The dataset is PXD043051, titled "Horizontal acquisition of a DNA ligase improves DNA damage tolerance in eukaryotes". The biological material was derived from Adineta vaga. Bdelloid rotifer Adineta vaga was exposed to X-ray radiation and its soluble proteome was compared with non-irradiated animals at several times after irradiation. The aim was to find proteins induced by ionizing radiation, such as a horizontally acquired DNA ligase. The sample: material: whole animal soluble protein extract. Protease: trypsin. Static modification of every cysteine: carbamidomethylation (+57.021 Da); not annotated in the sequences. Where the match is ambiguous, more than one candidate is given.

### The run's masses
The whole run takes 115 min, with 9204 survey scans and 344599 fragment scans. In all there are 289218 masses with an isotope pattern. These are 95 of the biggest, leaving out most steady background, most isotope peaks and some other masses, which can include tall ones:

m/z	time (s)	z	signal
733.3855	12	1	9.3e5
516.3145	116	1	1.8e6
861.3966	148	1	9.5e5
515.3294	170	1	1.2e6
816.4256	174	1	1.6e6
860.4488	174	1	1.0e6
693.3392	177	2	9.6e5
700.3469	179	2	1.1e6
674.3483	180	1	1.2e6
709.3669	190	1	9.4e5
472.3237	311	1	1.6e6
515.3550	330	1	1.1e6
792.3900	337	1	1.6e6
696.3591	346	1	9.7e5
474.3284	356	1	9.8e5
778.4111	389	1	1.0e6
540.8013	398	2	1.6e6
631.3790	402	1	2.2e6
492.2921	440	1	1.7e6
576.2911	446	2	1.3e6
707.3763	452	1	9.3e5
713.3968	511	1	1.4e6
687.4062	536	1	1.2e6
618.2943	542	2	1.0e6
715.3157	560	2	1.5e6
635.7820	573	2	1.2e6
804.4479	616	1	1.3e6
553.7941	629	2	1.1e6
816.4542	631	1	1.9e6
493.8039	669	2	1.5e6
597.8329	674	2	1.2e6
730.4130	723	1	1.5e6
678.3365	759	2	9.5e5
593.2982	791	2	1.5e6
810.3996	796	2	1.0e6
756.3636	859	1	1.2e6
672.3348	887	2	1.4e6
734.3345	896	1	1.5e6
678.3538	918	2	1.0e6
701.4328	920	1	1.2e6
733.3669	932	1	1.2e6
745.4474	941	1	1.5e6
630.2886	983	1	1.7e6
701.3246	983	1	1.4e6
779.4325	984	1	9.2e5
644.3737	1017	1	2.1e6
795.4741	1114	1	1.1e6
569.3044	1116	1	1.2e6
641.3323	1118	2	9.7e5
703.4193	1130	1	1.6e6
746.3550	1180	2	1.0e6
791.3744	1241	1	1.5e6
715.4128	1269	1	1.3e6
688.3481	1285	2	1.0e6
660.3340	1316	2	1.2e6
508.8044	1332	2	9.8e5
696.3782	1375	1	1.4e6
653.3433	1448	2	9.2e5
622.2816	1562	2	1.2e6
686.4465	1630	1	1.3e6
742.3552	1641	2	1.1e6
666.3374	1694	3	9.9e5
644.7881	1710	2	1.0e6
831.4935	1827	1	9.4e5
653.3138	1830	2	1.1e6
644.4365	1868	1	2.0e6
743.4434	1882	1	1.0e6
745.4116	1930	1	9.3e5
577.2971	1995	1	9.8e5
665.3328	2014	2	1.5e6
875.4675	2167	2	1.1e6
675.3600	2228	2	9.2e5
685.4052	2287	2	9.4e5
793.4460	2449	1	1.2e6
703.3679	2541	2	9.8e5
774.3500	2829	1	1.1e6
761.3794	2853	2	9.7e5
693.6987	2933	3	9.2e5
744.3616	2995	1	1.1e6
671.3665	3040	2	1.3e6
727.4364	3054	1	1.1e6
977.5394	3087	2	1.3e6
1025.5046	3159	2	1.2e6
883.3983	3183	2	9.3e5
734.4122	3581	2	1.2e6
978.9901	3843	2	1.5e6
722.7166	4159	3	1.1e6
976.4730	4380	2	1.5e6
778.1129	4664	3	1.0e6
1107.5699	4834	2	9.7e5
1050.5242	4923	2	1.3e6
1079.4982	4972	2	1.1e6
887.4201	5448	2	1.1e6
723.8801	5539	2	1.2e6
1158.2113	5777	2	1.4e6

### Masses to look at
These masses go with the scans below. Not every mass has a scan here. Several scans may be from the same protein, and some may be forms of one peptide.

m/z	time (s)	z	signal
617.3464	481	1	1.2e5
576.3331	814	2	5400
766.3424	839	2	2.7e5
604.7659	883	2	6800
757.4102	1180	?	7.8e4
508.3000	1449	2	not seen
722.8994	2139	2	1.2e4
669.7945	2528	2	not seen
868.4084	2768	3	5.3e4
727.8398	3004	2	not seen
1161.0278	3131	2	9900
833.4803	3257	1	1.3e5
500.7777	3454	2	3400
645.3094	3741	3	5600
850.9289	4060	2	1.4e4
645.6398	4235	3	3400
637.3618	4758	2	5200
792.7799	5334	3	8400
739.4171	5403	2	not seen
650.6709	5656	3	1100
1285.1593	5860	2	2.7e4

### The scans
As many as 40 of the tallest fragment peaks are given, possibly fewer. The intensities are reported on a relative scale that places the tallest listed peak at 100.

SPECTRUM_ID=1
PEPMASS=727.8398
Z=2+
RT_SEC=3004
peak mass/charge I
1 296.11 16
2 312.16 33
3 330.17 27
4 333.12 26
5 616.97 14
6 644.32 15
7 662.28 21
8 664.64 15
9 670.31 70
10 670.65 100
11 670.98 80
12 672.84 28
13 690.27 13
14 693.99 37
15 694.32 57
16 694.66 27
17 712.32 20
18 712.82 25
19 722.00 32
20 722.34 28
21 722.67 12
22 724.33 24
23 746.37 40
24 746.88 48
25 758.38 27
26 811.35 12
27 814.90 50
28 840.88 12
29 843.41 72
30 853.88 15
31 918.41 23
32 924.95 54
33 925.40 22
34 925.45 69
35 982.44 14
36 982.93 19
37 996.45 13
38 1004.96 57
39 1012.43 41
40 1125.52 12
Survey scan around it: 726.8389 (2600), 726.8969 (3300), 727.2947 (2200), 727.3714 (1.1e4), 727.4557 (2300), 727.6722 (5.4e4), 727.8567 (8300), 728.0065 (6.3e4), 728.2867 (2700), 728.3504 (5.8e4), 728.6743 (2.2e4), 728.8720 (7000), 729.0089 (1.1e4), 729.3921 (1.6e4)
First choice: DITLSNSTADDFR [0.90]
Protein: Cullin family profile domain-containing protein (OKA104_LOCUS30825, A0A819PVR7, Adineta steineri)
Fragment assignments: 312.16 [b3-H2O] | 330.17 [b3] | 644.32 [b6] | 724.33 [y6] | 811.35 [y7] | 925.40 [y8] | 1012.43 [y9] | 1125.52 [y10]

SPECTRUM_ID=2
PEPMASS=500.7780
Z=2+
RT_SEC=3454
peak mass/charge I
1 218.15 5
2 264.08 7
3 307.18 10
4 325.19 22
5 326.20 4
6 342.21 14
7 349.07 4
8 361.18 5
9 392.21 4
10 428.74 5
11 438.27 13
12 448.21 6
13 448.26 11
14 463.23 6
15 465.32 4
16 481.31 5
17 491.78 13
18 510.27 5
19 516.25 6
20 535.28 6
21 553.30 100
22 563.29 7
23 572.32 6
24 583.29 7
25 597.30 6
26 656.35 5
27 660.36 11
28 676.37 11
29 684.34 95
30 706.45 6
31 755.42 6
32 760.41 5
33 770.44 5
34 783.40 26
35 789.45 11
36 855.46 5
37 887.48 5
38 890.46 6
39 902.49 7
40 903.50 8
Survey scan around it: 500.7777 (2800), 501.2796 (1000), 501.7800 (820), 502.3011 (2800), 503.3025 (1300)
First choice: QT[-18.0106]LLDMVAK [0.90]
Protein: Cullin family profile domain-containing protein (OKA104_LOCUS30825, A0A819PVR7, Adineta steineri)
Fragment assignments: 218.15 [y2] | 307.18 [b3-H2O] | 325.19 [b3] | 438.27 [b4] | 448.26 [y4] | 491.78 [prec-H2O++] | 535.28 [b5-H2O] | 553.30 [b5] | 563.29 [y5] | 656.35 [a6] | 676.37 [y6] | 684.34 [b6] | 755.42 [a7] | 783.40 [b7] | 789.45 [y7] | 855.46 [y8-NH3]

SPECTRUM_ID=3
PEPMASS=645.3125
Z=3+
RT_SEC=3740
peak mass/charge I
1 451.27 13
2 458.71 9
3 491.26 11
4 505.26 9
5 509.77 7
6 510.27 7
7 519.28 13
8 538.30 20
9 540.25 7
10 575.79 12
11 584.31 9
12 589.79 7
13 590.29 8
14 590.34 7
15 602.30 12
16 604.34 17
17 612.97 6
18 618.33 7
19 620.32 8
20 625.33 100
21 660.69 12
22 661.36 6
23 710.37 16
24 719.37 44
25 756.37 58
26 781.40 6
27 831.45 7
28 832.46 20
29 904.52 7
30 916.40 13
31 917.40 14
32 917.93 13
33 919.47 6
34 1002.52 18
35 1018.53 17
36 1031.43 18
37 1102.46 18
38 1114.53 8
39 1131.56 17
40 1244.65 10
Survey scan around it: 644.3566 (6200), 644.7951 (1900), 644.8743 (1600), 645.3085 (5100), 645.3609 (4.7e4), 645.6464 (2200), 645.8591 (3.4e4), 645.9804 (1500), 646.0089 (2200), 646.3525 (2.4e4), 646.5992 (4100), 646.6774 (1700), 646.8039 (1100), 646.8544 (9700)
First choice: VPNGHLTIADCMSSYLR [0.99]
Protein: Cullin family profile domain-containing protein (OKA104_LOCUS30825, A0A819PVR7, Adineta steineri)
Fragment assignments: 451.27 [y3] | 458.71 [y7++] | 505.26 [b5] | 509.77 [b10++] | 510.27 [b10++ isotope] | 538.30 [y4] | 589.79 [b11++] | 590.29 [b11++ isotope] | 590.34 [a6] | 618.33 [b6] | 620.32 [internal PNGHLT] | 625.33 [y5] | 719.37 [b7] | 756.37 [y6] | 832.46 [b8] | 916.40 [y7] | 917.40 [y7 isotope] | 917.93 [y16++] | 1018.53 [b10] | 1031.43 [y8] | 1102.46 [y9]

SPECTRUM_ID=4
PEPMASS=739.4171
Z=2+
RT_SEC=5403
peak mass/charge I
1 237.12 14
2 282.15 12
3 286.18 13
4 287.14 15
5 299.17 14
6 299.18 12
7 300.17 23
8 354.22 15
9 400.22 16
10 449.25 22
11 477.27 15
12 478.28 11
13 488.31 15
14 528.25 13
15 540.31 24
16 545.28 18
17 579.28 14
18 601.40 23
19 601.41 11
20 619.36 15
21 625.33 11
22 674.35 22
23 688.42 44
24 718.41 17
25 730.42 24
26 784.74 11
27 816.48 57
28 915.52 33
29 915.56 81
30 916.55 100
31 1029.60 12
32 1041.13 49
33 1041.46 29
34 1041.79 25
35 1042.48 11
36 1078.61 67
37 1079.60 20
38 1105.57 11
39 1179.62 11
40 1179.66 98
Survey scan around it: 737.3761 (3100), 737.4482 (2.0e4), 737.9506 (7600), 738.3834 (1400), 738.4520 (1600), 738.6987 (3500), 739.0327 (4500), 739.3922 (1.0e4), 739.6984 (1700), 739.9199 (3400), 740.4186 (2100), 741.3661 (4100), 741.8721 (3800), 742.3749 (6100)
First choice: NAITYVQSLLDLK [0.99]
Protein: a variant or close relative of Cullin family profile domain-containing protein (OKA104_LOCUS30825, A0A819PVR7, Adineta steineri)
Fragment assignments: 282.15 [b3-NH3] | 286.18 [internal AIT] | 299.17 [b3] | 400.22 [b4] | 477.27 [internal ITYV] | 488.31 [y4] | 545.28 [b5-H2O] | 601.40 [y5] | 688.42 [y6] | 730.42 [prec-H2O++] | 816.48 [y7] | 915.56 [y8] | 1078.61 [y9] | 1179.66 [y10]

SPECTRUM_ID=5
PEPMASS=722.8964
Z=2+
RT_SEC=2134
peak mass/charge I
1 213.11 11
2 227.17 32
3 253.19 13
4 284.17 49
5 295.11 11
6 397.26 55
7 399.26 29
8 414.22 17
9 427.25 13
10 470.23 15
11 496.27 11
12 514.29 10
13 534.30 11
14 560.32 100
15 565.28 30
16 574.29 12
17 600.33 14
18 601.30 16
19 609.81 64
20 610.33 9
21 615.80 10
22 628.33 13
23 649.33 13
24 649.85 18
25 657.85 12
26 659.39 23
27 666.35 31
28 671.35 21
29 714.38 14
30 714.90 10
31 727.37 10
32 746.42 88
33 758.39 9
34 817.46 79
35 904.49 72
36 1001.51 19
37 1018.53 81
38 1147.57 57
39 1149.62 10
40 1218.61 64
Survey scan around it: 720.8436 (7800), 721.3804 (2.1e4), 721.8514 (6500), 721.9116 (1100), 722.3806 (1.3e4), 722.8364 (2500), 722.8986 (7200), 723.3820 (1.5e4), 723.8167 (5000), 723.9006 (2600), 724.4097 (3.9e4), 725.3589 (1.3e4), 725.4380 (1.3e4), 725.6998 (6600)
First choice: LLAENSASVYIHK [0.99]
Protein: Cullin family profile domain-containing protein (OKA104_LOCUS30825, A0A819PVR7, Adineta steineri)
Fragment assignments: 227.17 [b2] | 284.17 [y2] | 397.26 [y3] | 414.22 [internal YIH] | 427.25 [b4] | 560.32 [y4] | 565.28 [y10-H2O++] | 574.29 [y10++] | 601.30 [y11-NH3++] | 609.81 [y11++] | 628.33 [b6] | 649.85 [b12++] | 657.85 [y12-NH3++] | 659.39 [y5] | 666.35 [y12++] | 714.38 [prec-NH3++] | 746.42 [y6] | 817.46 [y7] | 904.49 [y8] | 1001.51 [y9-NH3] | 1018.53 [y9] | 1147.57 [y10] | 1218.61 [y11]

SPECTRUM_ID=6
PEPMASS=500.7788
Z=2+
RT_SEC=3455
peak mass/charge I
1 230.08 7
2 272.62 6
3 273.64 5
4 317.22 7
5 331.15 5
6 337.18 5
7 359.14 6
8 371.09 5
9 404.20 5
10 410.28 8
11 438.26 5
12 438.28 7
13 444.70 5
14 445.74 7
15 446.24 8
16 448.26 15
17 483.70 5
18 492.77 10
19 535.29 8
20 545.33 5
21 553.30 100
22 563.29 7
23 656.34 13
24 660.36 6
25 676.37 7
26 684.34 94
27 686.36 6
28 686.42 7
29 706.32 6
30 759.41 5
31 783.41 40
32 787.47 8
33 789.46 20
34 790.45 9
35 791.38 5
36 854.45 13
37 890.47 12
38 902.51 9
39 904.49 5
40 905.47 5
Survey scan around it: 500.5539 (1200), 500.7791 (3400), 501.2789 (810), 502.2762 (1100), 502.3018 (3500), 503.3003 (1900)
Same precursor as scan 2 and at about the same time. The peaks in common include scan 2's b4, b5, b6, b7, y4, y5, y6 and y7.
First choice: QT[-18.0106]LLDMVAK [0.90]
Protein: Cullin family profile domain-containing protein (OKA104_LOCUS30825, A0A819PVR7, Adineta steineri)
Fragment assignments: 273.64 [y5-NH3++] | 317.22 [y3] | 410.28 [a4] | 438.28 [b4] | 448.26 [y4] | 535.29 [b5-H2O] | 553.30 [b5] | 563.29 [y5] | 656.34 [a6] | 676.37 [y6] | 684.34 [b6] | 783.41 [b7] | 789.46 [y7] | 854.45 [b8]

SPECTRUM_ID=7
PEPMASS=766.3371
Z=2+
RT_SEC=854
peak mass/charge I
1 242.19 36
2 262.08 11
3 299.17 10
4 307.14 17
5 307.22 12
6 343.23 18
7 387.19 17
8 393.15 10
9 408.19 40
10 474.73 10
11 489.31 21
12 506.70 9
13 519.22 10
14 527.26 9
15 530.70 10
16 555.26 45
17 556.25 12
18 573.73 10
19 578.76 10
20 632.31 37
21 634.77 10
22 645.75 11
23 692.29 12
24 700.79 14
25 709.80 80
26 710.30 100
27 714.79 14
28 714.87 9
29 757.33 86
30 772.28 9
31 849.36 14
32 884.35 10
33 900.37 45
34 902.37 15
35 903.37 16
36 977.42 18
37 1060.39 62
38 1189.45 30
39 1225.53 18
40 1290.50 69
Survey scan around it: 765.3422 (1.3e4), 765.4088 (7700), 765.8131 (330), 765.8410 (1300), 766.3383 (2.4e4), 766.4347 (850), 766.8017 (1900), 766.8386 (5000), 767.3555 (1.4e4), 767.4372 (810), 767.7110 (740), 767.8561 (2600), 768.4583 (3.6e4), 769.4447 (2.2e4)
First choice: LKTECGCQFTCK [0.99]
Protein: Cullin family profile domain-containing protein (OKA104_LOCUS30825, A0A819PVR7, Adineta steineri)
Fragment assignments: 242.19 [b2] | 262.08 [internal TC] | 307.14 [y2] | 343.23 [b3] | 408.19 [y3] | 519.22 [internal KTEC] | 530.70 [y8++] | 555.26 [y4] | 632.31 [b5] | 645.75 [y10++] | 700.79 [y11-H2O++] | 709.80 [y11++] | 710.30 [y11++ isotope] | 757.33 [prec-H2O++] | 849.36 [b7] | 900.37 [y7] | 977.42 [b8] | 1060.39 [y8] | 1189.45 [y9] | 1225.53 [b10] | 1290.50 [y10]

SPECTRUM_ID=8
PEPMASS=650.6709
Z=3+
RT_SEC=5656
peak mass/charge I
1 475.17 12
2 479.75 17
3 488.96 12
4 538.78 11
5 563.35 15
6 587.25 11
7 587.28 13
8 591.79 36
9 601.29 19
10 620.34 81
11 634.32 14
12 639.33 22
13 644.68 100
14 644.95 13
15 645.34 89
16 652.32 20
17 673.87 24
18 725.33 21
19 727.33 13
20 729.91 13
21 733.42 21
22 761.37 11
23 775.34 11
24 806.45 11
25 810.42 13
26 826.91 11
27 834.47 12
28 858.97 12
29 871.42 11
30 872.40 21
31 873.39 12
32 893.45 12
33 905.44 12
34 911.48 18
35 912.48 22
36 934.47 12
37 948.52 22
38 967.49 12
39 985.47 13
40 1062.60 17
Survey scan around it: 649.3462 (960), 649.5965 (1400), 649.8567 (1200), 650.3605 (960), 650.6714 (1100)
First choice: QKVPEWM[+15.9949]SNTISRETK [0.85]
Protein: Exocyst complex component Sec6 (EDS130_LOCUS775, A0A814PAH2, Adineta ricciae)
Fragment assignments: 591.79 [y10++] | 620.34 [y5] | 733.42 [y6] | 834.47 [y7] | 893.45 [b15-H2O++] | 948.52 [y8]

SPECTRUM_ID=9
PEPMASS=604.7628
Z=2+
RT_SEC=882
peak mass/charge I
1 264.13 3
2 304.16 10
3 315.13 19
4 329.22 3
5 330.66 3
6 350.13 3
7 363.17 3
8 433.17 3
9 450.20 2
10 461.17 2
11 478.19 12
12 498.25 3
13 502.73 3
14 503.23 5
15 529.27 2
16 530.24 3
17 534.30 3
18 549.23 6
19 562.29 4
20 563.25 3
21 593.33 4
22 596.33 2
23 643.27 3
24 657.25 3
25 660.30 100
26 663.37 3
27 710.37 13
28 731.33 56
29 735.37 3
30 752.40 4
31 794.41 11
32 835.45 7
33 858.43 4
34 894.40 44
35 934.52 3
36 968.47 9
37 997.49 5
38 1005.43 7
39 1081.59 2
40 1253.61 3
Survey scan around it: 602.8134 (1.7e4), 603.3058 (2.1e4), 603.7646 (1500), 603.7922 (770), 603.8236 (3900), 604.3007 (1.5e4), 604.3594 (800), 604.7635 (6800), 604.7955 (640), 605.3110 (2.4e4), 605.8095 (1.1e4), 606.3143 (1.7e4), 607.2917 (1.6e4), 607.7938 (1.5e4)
First choice: DAQYAPSGDER [0.99]
Protein: Fe2OG dioxygenase domain-containing protein (EDS130_LOCUS11760, A0A814C8F8, Adineta ricciae)
Fragment assignments: 304.16 [y2] | 315.13 [b3] | 363.17 [internal AQY] | 450.20 [a4] | 461.17 [b4-NH3] | 478.19 [b4] | 502.73 [y9-H2O++] | 503.23 [y9-NH3++] | 549.23 [b5] | 563.25 [y5] | 643.27 [y6-NH3] | 660.30 [y6] | 731.33 [y7] | 894.40 [y8] | 1005.43 [y9-NH3]

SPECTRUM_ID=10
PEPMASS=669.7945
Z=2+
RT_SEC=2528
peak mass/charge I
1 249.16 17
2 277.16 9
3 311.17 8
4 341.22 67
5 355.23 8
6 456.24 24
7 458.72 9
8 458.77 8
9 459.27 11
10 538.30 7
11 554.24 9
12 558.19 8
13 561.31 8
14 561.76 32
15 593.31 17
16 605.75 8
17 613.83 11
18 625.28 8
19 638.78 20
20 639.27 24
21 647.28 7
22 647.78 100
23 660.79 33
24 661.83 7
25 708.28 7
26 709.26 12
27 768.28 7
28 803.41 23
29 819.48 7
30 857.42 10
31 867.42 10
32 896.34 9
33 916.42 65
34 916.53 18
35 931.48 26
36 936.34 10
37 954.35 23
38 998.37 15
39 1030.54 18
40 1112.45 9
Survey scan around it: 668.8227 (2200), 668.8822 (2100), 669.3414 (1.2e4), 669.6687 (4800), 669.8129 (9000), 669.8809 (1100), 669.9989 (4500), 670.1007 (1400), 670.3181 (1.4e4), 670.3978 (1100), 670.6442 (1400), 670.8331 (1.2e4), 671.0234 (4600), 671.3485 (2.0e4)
First choice: no confident match

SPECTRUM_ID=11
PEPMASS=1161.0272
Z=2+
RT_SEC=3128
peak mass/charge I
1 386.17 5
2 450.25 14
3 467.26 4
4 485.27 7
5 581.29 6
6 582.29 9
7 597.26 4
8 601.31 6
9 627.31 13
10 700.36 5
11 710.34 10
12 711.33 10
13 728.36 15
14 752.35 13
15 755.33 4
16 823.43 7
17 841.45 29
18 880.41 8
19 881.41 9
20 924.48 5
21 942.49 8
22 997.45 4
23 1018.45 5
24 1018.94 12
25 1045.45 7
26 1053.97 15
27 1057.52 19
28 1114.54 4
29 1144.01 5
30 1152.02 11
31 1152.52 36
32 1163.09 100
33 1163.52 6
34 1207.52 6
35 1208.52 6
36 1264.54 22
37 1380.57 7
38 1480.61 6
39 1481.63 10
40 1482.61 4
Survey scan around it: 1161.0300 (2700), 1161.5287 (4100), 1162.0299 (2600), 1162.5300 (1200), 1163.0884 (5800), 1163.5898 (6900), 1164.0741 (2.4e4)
First choice: TIAAQDQITDGPDDQGNMFQR [0.99]
Protein: Cytochrome c domain-containing protein (OKA104_LOCUS29643, A0A819NIY7, Adineta steineri)
Fragment assignments: 386.17 [internal AAQD] | 450.25 [y3] | 467.26 [b5-H2O] | 485.27 [b5] | 581.29 [y4] | 582.29 [b6-H2O] | 710.34 [b7-H2O] | 711.33 [b7-NH3] | 728.36 [b7] | 752.35 [y6] | 823.43 [b8-H2O] | 841.45 [b8] | 880.41 [y7] | 881.41 [y7 isotope] | 924.48 [b9-H2O] | 942.49 [b9] | 1018.45 [y18++] | 1018.94 [y18++ isotope] | 1045.45 [y19-NH3++] | 1053.97 [y19++] | 1057.52 [b10] | 1114.54 [b11] | 1152.02 [prec-H2O++] | 1152.52 [prec-NH3++] | 1207.52 [y10] | 1208.52 [y10 isotope] | 1264.54 [y11] | 1480.61 [y13] | 1481.63 [y13 isotope]

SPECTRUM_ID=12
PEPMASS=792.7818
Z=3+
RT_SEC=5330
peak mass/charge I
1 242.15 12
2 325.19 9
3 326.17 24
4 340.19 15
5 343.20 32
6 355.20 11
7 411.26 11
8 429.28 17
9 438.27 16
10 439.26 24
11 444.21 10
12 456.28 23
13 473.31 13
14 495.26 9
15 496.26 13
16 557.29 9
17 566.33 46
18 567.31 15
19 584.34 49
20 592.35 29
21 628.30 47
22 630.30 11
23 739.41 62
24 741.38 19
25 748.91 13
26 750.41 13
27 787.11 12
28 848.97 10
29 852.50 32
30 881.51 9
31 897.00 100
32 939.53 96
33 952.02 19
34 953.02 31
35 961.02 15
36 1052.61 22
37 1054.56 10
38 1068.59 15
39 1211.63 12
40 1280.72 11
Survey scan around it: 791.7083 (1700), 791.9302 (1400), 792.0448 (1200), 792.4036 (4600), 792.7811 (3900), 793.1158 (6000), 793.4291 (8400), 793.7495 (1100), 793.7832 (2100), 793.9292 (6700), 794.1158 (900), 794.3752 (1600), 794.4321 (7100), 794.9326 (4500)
First choice: QLTLQPSLGSADLISIFYGKPK [0.99]
Protein: a variant or close relative of Cullin family profile domain-containing protein (OKA104_LOCUS30825, A0A819PVR7, Adineta steineri)
Fragment assignments: 242.15 [b2] | 325.19 [b3-H2O] | 326.17 [b3-NH3] | 343.20 [b3] | 355.20 [internal PSLG] | 429.28 [y4] | 438.27 [b4-H2O] | 439.26 [b4-NH3] | 456.28 [b4] | 566.33 [b5-H2O] | 567.31 [b5-NH3] | 584.34 [b5] | 592.35 [y5] | 739.41 [y6] | 750.41 [b7-H2O] | 787.11 [prec-NH3+++] | 852.50 [y7] | 881.51 [b8] | 897.00 [y17++] | 939.53 [y8] | 952.02 [y18-H2O++] | 961.02 [y18++] | 1052.61 [y9] | 1211.63 [b12] | 1280.72 [y11]

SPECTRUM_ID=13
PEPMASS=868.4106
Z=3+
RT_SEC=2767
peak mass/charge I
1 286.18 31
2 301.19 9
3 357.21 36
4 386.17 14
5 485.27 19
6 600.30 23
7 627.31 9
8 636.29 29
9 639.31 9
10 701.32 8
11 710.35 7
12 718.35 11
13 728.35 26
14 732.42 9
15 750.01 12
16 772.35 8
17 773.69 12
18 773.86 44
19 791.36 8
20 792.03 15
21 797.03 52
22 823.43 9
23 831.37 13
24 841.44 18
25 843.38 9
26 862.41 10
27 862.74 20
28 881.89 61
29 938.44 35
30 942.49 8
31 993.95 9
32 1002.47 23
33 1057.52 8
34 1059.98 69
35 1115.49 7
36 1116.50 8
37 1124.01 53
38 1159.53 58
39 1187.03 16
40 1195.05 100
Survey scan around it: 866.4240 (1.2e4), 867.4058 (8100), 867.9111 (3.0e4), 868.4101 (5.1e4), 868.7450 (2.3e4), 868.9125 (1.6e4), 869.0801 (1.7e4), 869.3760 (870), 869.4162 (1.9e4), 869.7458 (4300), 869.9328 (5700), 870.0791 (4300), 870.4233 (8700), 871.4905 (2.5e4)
Relative to scan 11, the neutral mass is about 282.17 Da heavier. Shared peaks include scan 11's b5, b7, b8, b9 and b10. Moved by the same mass, divided by the ion's charge: scan 11's y3 to 732.42 (y6 here), y18++ to 1159.53 (y21++ here), y19++ to 1195.05 (y22++ here).
First choice: TIAAQDQITDGPDDQGNMFQRPGK [0.99]
Protein: Cytochrome c domain-containing protein (OKA104_LOCUS29643, A0A819NIY7, Adineta steineri)
Fragment assignments: 286.18 [b3] | 301.19 [y3] | 357.21 [b4] | 386.17 [internal AAQD] | 485.27 [b5] | 600.30 [b6] | 639.31 [y11++] | 710.35 [b7-H2O] | 728.35 [b7] | 732.42 [y6] | 773.86 [y14++] | 797.03 [y22+++] | 823.43 [b8-H2O] | 831.37 [y15++] | 841.44 [b8] | 862.41 [prec-H2O+++] | 862.74 [prec-NH3+++] | 881.89 [y16++] | 938.44 [y17++] | 942.49 [b9] | 993.95 [y18-NH3++] | 1002.47 [y18++] | 1057.52 [b10] | 1059.98 [y19++] | 1115.49 [y20-NH3++] | 1124.01 [y20++] | 1159.53 [y21++] | 1195.05 [y22++]

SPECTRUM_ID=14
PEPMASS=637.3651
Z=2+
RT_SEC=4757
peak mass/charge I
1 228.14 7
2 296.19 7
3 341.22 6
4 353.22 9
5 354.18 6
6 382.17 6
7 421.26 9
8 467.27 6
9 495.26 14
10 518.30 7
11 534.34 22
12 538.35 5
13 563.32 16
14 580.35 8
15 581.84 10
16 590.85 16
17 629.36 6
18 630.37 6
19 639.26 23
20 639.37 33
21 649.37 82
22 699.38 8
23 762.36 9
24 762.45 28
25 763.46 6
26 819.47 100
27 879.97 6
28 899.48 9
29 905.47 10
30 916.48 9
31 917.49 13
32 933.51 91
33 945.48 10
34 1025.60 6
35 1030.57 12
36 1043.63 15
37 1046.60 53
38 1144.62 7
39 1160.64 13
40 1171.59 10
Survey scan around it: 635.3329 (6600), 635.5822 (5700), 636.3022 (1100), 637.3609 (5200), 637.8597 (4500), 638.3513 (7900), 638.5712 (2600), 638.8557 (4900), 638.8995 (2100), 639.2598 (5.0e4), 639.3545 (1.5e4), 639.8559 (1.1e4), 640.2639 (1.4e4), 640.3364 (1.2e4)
First choice: LNLNGIDLFVR [0.99]
Protein: Cullin family profile domain-containing protein (OKA104_LOCUS30825, A0A819PVR7, Adineta steineri)
Fragment assignments: 228.14 [b2] | 341.22 [b3] | 421.26 [y3] | 467.27 [y8++] | 495.26 [b5-NH3] | 534.34 [y4] | 649.37 [y5] | 762.45 [y6] | 819.47 [y7] | 916.48 [y8-NH3] | 933.51 [y8] | 1046.60 [y9] | 1160.64 [y10]

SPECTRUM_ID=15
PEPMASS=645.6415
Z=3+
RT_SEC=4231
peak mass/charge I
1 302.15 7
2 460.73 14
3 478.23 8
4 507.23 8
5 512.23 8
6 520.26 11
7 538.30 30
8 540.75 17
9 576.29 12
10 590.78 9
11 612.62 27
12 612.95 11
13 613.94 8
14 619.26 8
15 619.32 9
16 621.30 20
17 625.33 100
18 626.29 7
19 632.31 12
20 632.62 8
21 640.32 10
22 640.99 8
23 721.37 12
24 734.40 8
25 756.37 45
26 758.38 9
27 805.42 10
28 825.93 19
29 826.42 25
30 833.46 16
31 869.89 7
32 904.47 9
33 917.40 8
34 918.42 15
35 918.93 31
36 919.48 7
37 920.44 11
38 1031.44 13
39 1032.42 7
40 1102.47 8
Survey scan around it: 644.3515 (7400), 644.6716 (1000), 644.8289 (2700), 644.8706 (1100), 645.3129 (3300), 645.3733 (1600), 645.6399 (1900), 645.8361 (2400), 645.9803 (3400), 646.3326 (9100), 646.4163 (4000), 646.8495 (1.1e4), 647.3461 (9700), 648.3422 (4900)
Compared with scan 3, the neutral mass is about 0.99 Da heavier. Recurring here: that scan's y4, y5, y6, y8 and y9. Shifted by that mass, divided by the ion's charge: scan 3's b6 to 619.32, b8 to 833.46, y16++ to 918.42.
First choice: VPN[+0.9840]GHLTIADCMSSYLR [0.95]
Protein: Cullin family profile domain-containing protein (OKA104_LOCUS30825, A0A819PVR7, Adineta steineri)
Fragment assignments: 538.30 [y4] | 612.62 [y16+++] | 619.32 [b6] | 621.30 [internal PN[+0.9840]GHLT] | 625.33 [y5] | 756.37 [y6] | 833.46 [b8] | 869.89 [y15++] | 918.42 [y16++] | 918.93 [y16++ isotope] | 1031.44 [y8] | 1102.47 [y9]

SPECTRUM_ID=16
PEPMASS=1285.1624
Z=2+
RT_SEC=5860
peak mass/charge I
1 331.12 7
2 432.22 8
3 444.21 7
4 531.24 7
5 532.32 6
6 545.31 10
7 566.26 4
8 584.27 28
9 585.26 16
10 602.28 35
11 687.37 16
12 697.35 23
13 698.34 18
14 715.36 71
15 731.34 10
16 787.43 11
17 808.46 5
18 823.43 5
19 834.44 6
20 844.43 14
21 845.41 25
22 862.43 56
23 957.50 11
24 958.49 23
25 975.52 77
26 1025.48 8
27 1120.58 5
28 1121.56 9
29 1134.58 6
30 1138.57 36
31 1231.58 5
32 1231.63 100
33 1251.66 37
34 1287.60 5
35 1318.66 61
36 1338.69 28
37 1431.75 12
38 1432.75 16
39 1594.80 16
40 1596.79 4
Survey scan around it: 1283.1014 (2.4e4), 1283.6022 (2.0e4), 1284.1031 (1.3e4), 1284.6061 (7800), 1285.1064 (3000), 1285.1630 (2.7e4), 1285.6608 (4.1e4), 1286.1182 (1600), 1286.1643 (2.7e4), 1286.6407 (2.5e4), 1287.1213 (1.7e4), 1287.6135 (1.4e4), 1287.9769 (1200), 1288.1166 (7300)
First choice: VSSNWGKLTFTPYILSLTEQER [0.40]
Protein: DUF4201 domain-containing protein (QVE165_LOCUS44764, A0A815UJF3, Adineta steineri), if the peptide is right
Fragment assignments: 432.22 [y3] | 844.43 [y7-H2O] | 845.41 [y7-NH3] | 862.43 [y7] | 957.50 [y8-H2O] | 958.49 [y8-NH3] | 975.52 [y8] | 1120.58 [b10] | 1251.66 [y10] | 1318.66 [b12] | 1431.75 [y12-H2O] | 1432.75 [y12-NH3] | 1594.80 [b14]

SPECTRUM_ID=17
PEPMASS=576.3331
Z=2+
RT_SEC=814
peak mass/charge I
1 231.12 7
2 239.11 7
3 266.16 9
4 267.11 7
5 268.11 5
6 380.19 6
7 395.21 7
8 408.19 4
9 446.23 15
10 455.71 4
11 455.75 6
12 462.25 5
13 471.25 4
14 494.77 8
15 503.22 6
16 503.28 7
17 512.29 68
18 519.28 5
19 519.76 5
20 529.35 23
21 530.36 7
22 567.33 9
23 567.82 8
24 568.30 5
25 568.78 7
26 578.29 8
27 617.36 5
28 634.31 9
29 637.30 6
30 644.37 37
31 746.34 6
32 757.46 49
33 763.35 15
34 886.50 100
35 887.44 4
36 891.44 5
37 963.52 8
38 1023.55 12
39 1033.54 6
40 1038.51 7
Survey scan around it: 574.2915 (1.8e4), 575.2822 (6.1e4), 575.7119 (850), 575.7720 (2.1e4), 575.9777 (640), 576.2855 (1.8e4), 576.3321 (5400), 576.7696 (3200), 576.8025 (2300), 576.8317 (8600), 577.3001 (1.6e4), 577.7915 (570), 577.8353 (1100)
First choice: KHEIDAAIVR [0.99]
Protein: Cullin family profile domain-containing protein (OKA104_LOCUS30825, A0A819PVR7, Adineta steineri)
Fragment assignments: 266.16 [b2] | 395.21 [b3] | 503.28 [y9-H2O++] | 512.29 [y9++] | 529.35 [y5] | 567.33 [prec-H2O++] | 567.82 [prec-NH3++] | 644.37 [y6] | 757.46 [y7] | 886.50 [y8] | 1023.55 [y9]

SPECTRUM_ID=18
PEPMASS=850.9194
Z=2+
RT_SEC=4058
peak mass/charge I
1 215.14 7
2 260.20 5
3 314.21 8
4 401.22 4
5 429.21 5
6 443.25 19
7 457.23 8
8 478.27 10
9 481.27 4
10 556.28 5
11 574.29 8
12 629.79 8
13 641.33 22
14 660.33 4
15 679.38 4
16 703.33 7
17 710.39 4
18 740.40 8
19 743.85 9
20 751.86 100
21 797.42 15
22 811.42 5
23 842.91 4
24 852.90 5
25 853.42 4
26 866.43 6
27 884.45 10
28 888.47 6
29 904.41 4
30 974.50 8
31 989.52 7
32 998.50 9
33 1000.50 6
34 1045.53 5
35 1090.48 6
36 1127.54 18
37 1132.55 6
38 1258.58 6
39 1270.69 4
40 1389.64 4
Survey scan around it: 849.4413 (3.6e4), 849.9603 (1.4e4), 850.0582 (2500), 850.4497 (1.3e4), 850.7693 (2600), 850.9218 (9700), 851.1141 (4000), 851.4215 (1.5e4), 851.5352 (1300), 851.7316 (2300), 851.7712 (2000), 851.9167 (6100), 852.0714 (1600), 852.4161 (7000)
First choice: no confident match

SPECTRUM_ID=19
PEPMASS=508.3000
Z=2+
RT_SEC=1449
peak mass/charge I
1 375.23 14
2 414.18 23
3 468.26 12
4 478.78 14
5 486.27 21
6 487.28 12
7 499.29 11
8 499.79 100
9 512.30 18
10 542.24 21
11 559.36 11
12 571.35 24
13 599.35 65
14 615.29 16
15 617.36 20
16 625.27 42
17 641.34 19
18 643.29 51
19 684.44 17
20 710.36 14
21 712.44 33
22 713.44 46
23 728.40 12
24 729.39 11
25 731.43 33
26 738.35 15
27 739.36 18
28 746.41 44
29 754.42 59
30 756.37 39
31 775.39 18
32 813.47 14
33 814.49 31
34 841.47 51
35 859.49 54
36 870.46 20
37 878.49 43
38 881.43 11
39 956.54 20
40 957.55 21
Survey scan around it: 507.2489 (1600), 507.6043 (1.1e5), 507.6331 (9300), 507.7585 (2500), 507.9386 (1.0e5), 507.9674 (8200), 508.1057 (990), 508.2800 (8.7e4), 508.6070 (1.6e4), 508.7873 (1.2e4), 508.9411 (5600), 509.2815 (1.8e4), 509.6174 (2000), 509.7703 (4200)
First choice: RIESLIER [0.80] or RIESLLER [0.20]
The I/L forms fit the peaks equally well.
Protein: Cullin family profile domain-containing protein (OKA104_LOCUS30825, A0A819PVR7, Adineta steineri)
Fragment assignments (best match): 468.26 [b4-H2O] | 486.27 [b4] | 499.29 [prec-H2O++] | 499.79 [prec-NH3++] | 571.35 [a5] | 599.35 [b5] | 617.36 [y5] | 684.44 [a6] | 712.44 [b6] | 728.40 [y6-H2O] | 746.41 [y6] | 841.47 [b7] | 859.49 [y7]
Probable co-eluting peptide: HFEQTLLK, 2+, precursor 508.28. Ions: 414.18 [b3] | 542.24 [b4] | 643.29 [b5] | 731.43 [y6] | 756.37 [b6]

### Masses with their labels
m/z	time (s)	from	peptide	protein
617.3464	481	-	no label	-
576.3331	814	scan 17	KHEIDAAIVR	Cullin family profile domain-containing protein (A0A819PVR7)
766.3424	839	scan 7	LKTECGCQFTCK	Cullin family profile domain-containing protein (A0A819PVR7)
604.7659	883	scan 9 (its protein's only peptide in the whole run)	DAQYAPSGDER	Fe2OG dioxygenase domain-containing protein (A0A814C8F8) (rests on one peptide)
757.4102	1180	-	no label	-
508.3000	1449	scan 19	RIESLIER (I or L uncertain)	Cullin family profile domain-containing protein (A0A819PVR7)
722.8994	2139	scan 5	LLAENSASVYIHK	Cullin family profile domain-containing protein (A0A819PVR7)
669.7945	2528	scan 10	no label	-
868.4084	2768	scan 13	TIAAQDQITDGPDDQGNMFQRPGK	Cytochrome c domain-containing protein (A0A819NIY7)
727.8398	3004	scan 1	DITLSNSTADDFR	Cullin family profile domain-containing protein (A0A819PVR7)
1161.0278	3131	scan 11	TIAAQDQITDGPDDQGNMFQR	Cytochrome c domain-containing protein (A0A819NIY7)
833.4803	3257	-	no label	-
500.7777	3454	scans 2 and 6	QT[-18.0106]LLDMVAK	Cullin family profile domain-containing protein (A0A819PVR7)
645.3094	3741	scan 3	VPNGHLTIADCMSSYLR	Cullin family profile domain-containing protein (A0A819PVR7)
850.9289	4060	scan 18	no label	-
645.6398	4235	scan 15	VPN[+0.9840]GHLTIADCMSSYLR	Cullin family profile domain-containing protein (A0A819PVR7)
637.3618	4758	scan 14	LNLNGIDLFVR	Cullin family profile domain-containing protein (A0A819PVR7)
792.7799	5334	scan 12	QLTLQPSLGSADLISIFYGKPK	a variant or close relative of Cullin family profile domain-containing protein (A0A819PVR7)
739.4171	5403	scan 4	NAITYVQSLLDLK	a variant or close relative of Cullin family profile domain-containing protein (A0A819PVR7)
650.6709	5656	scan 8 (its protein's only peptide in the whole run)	QKVPEWM[+15.9949]SNTISRETK	Exocyst complex component Sec6 (A0A814PAH2) (rests on one peptide)
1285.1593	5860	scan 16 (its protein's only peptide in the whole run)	VSSNWGKLTFTPYILSLTEQER (only a guess)	DUF4201 domain-containing protein (A0A815UJF3), if the peptide is right (rests on one peptide)

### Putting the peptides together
- Scans 1, 2, 3, 4, 5, 6, 7, 12, 14, 15, 17 and 19: 10 peptides of Cullin family profile domain-containing protein (OKA104_LOCUS30825, A0A819PVR7, Adineta steineri) or of its close relatives.
- Scans 11 and 13: 2 peptides of Cytochrome c domain-containing protein (OKA104_LOCUS29643, A0A819NIY7, Adineta steineri). These scans cover residues 128-151 of its 310 residues.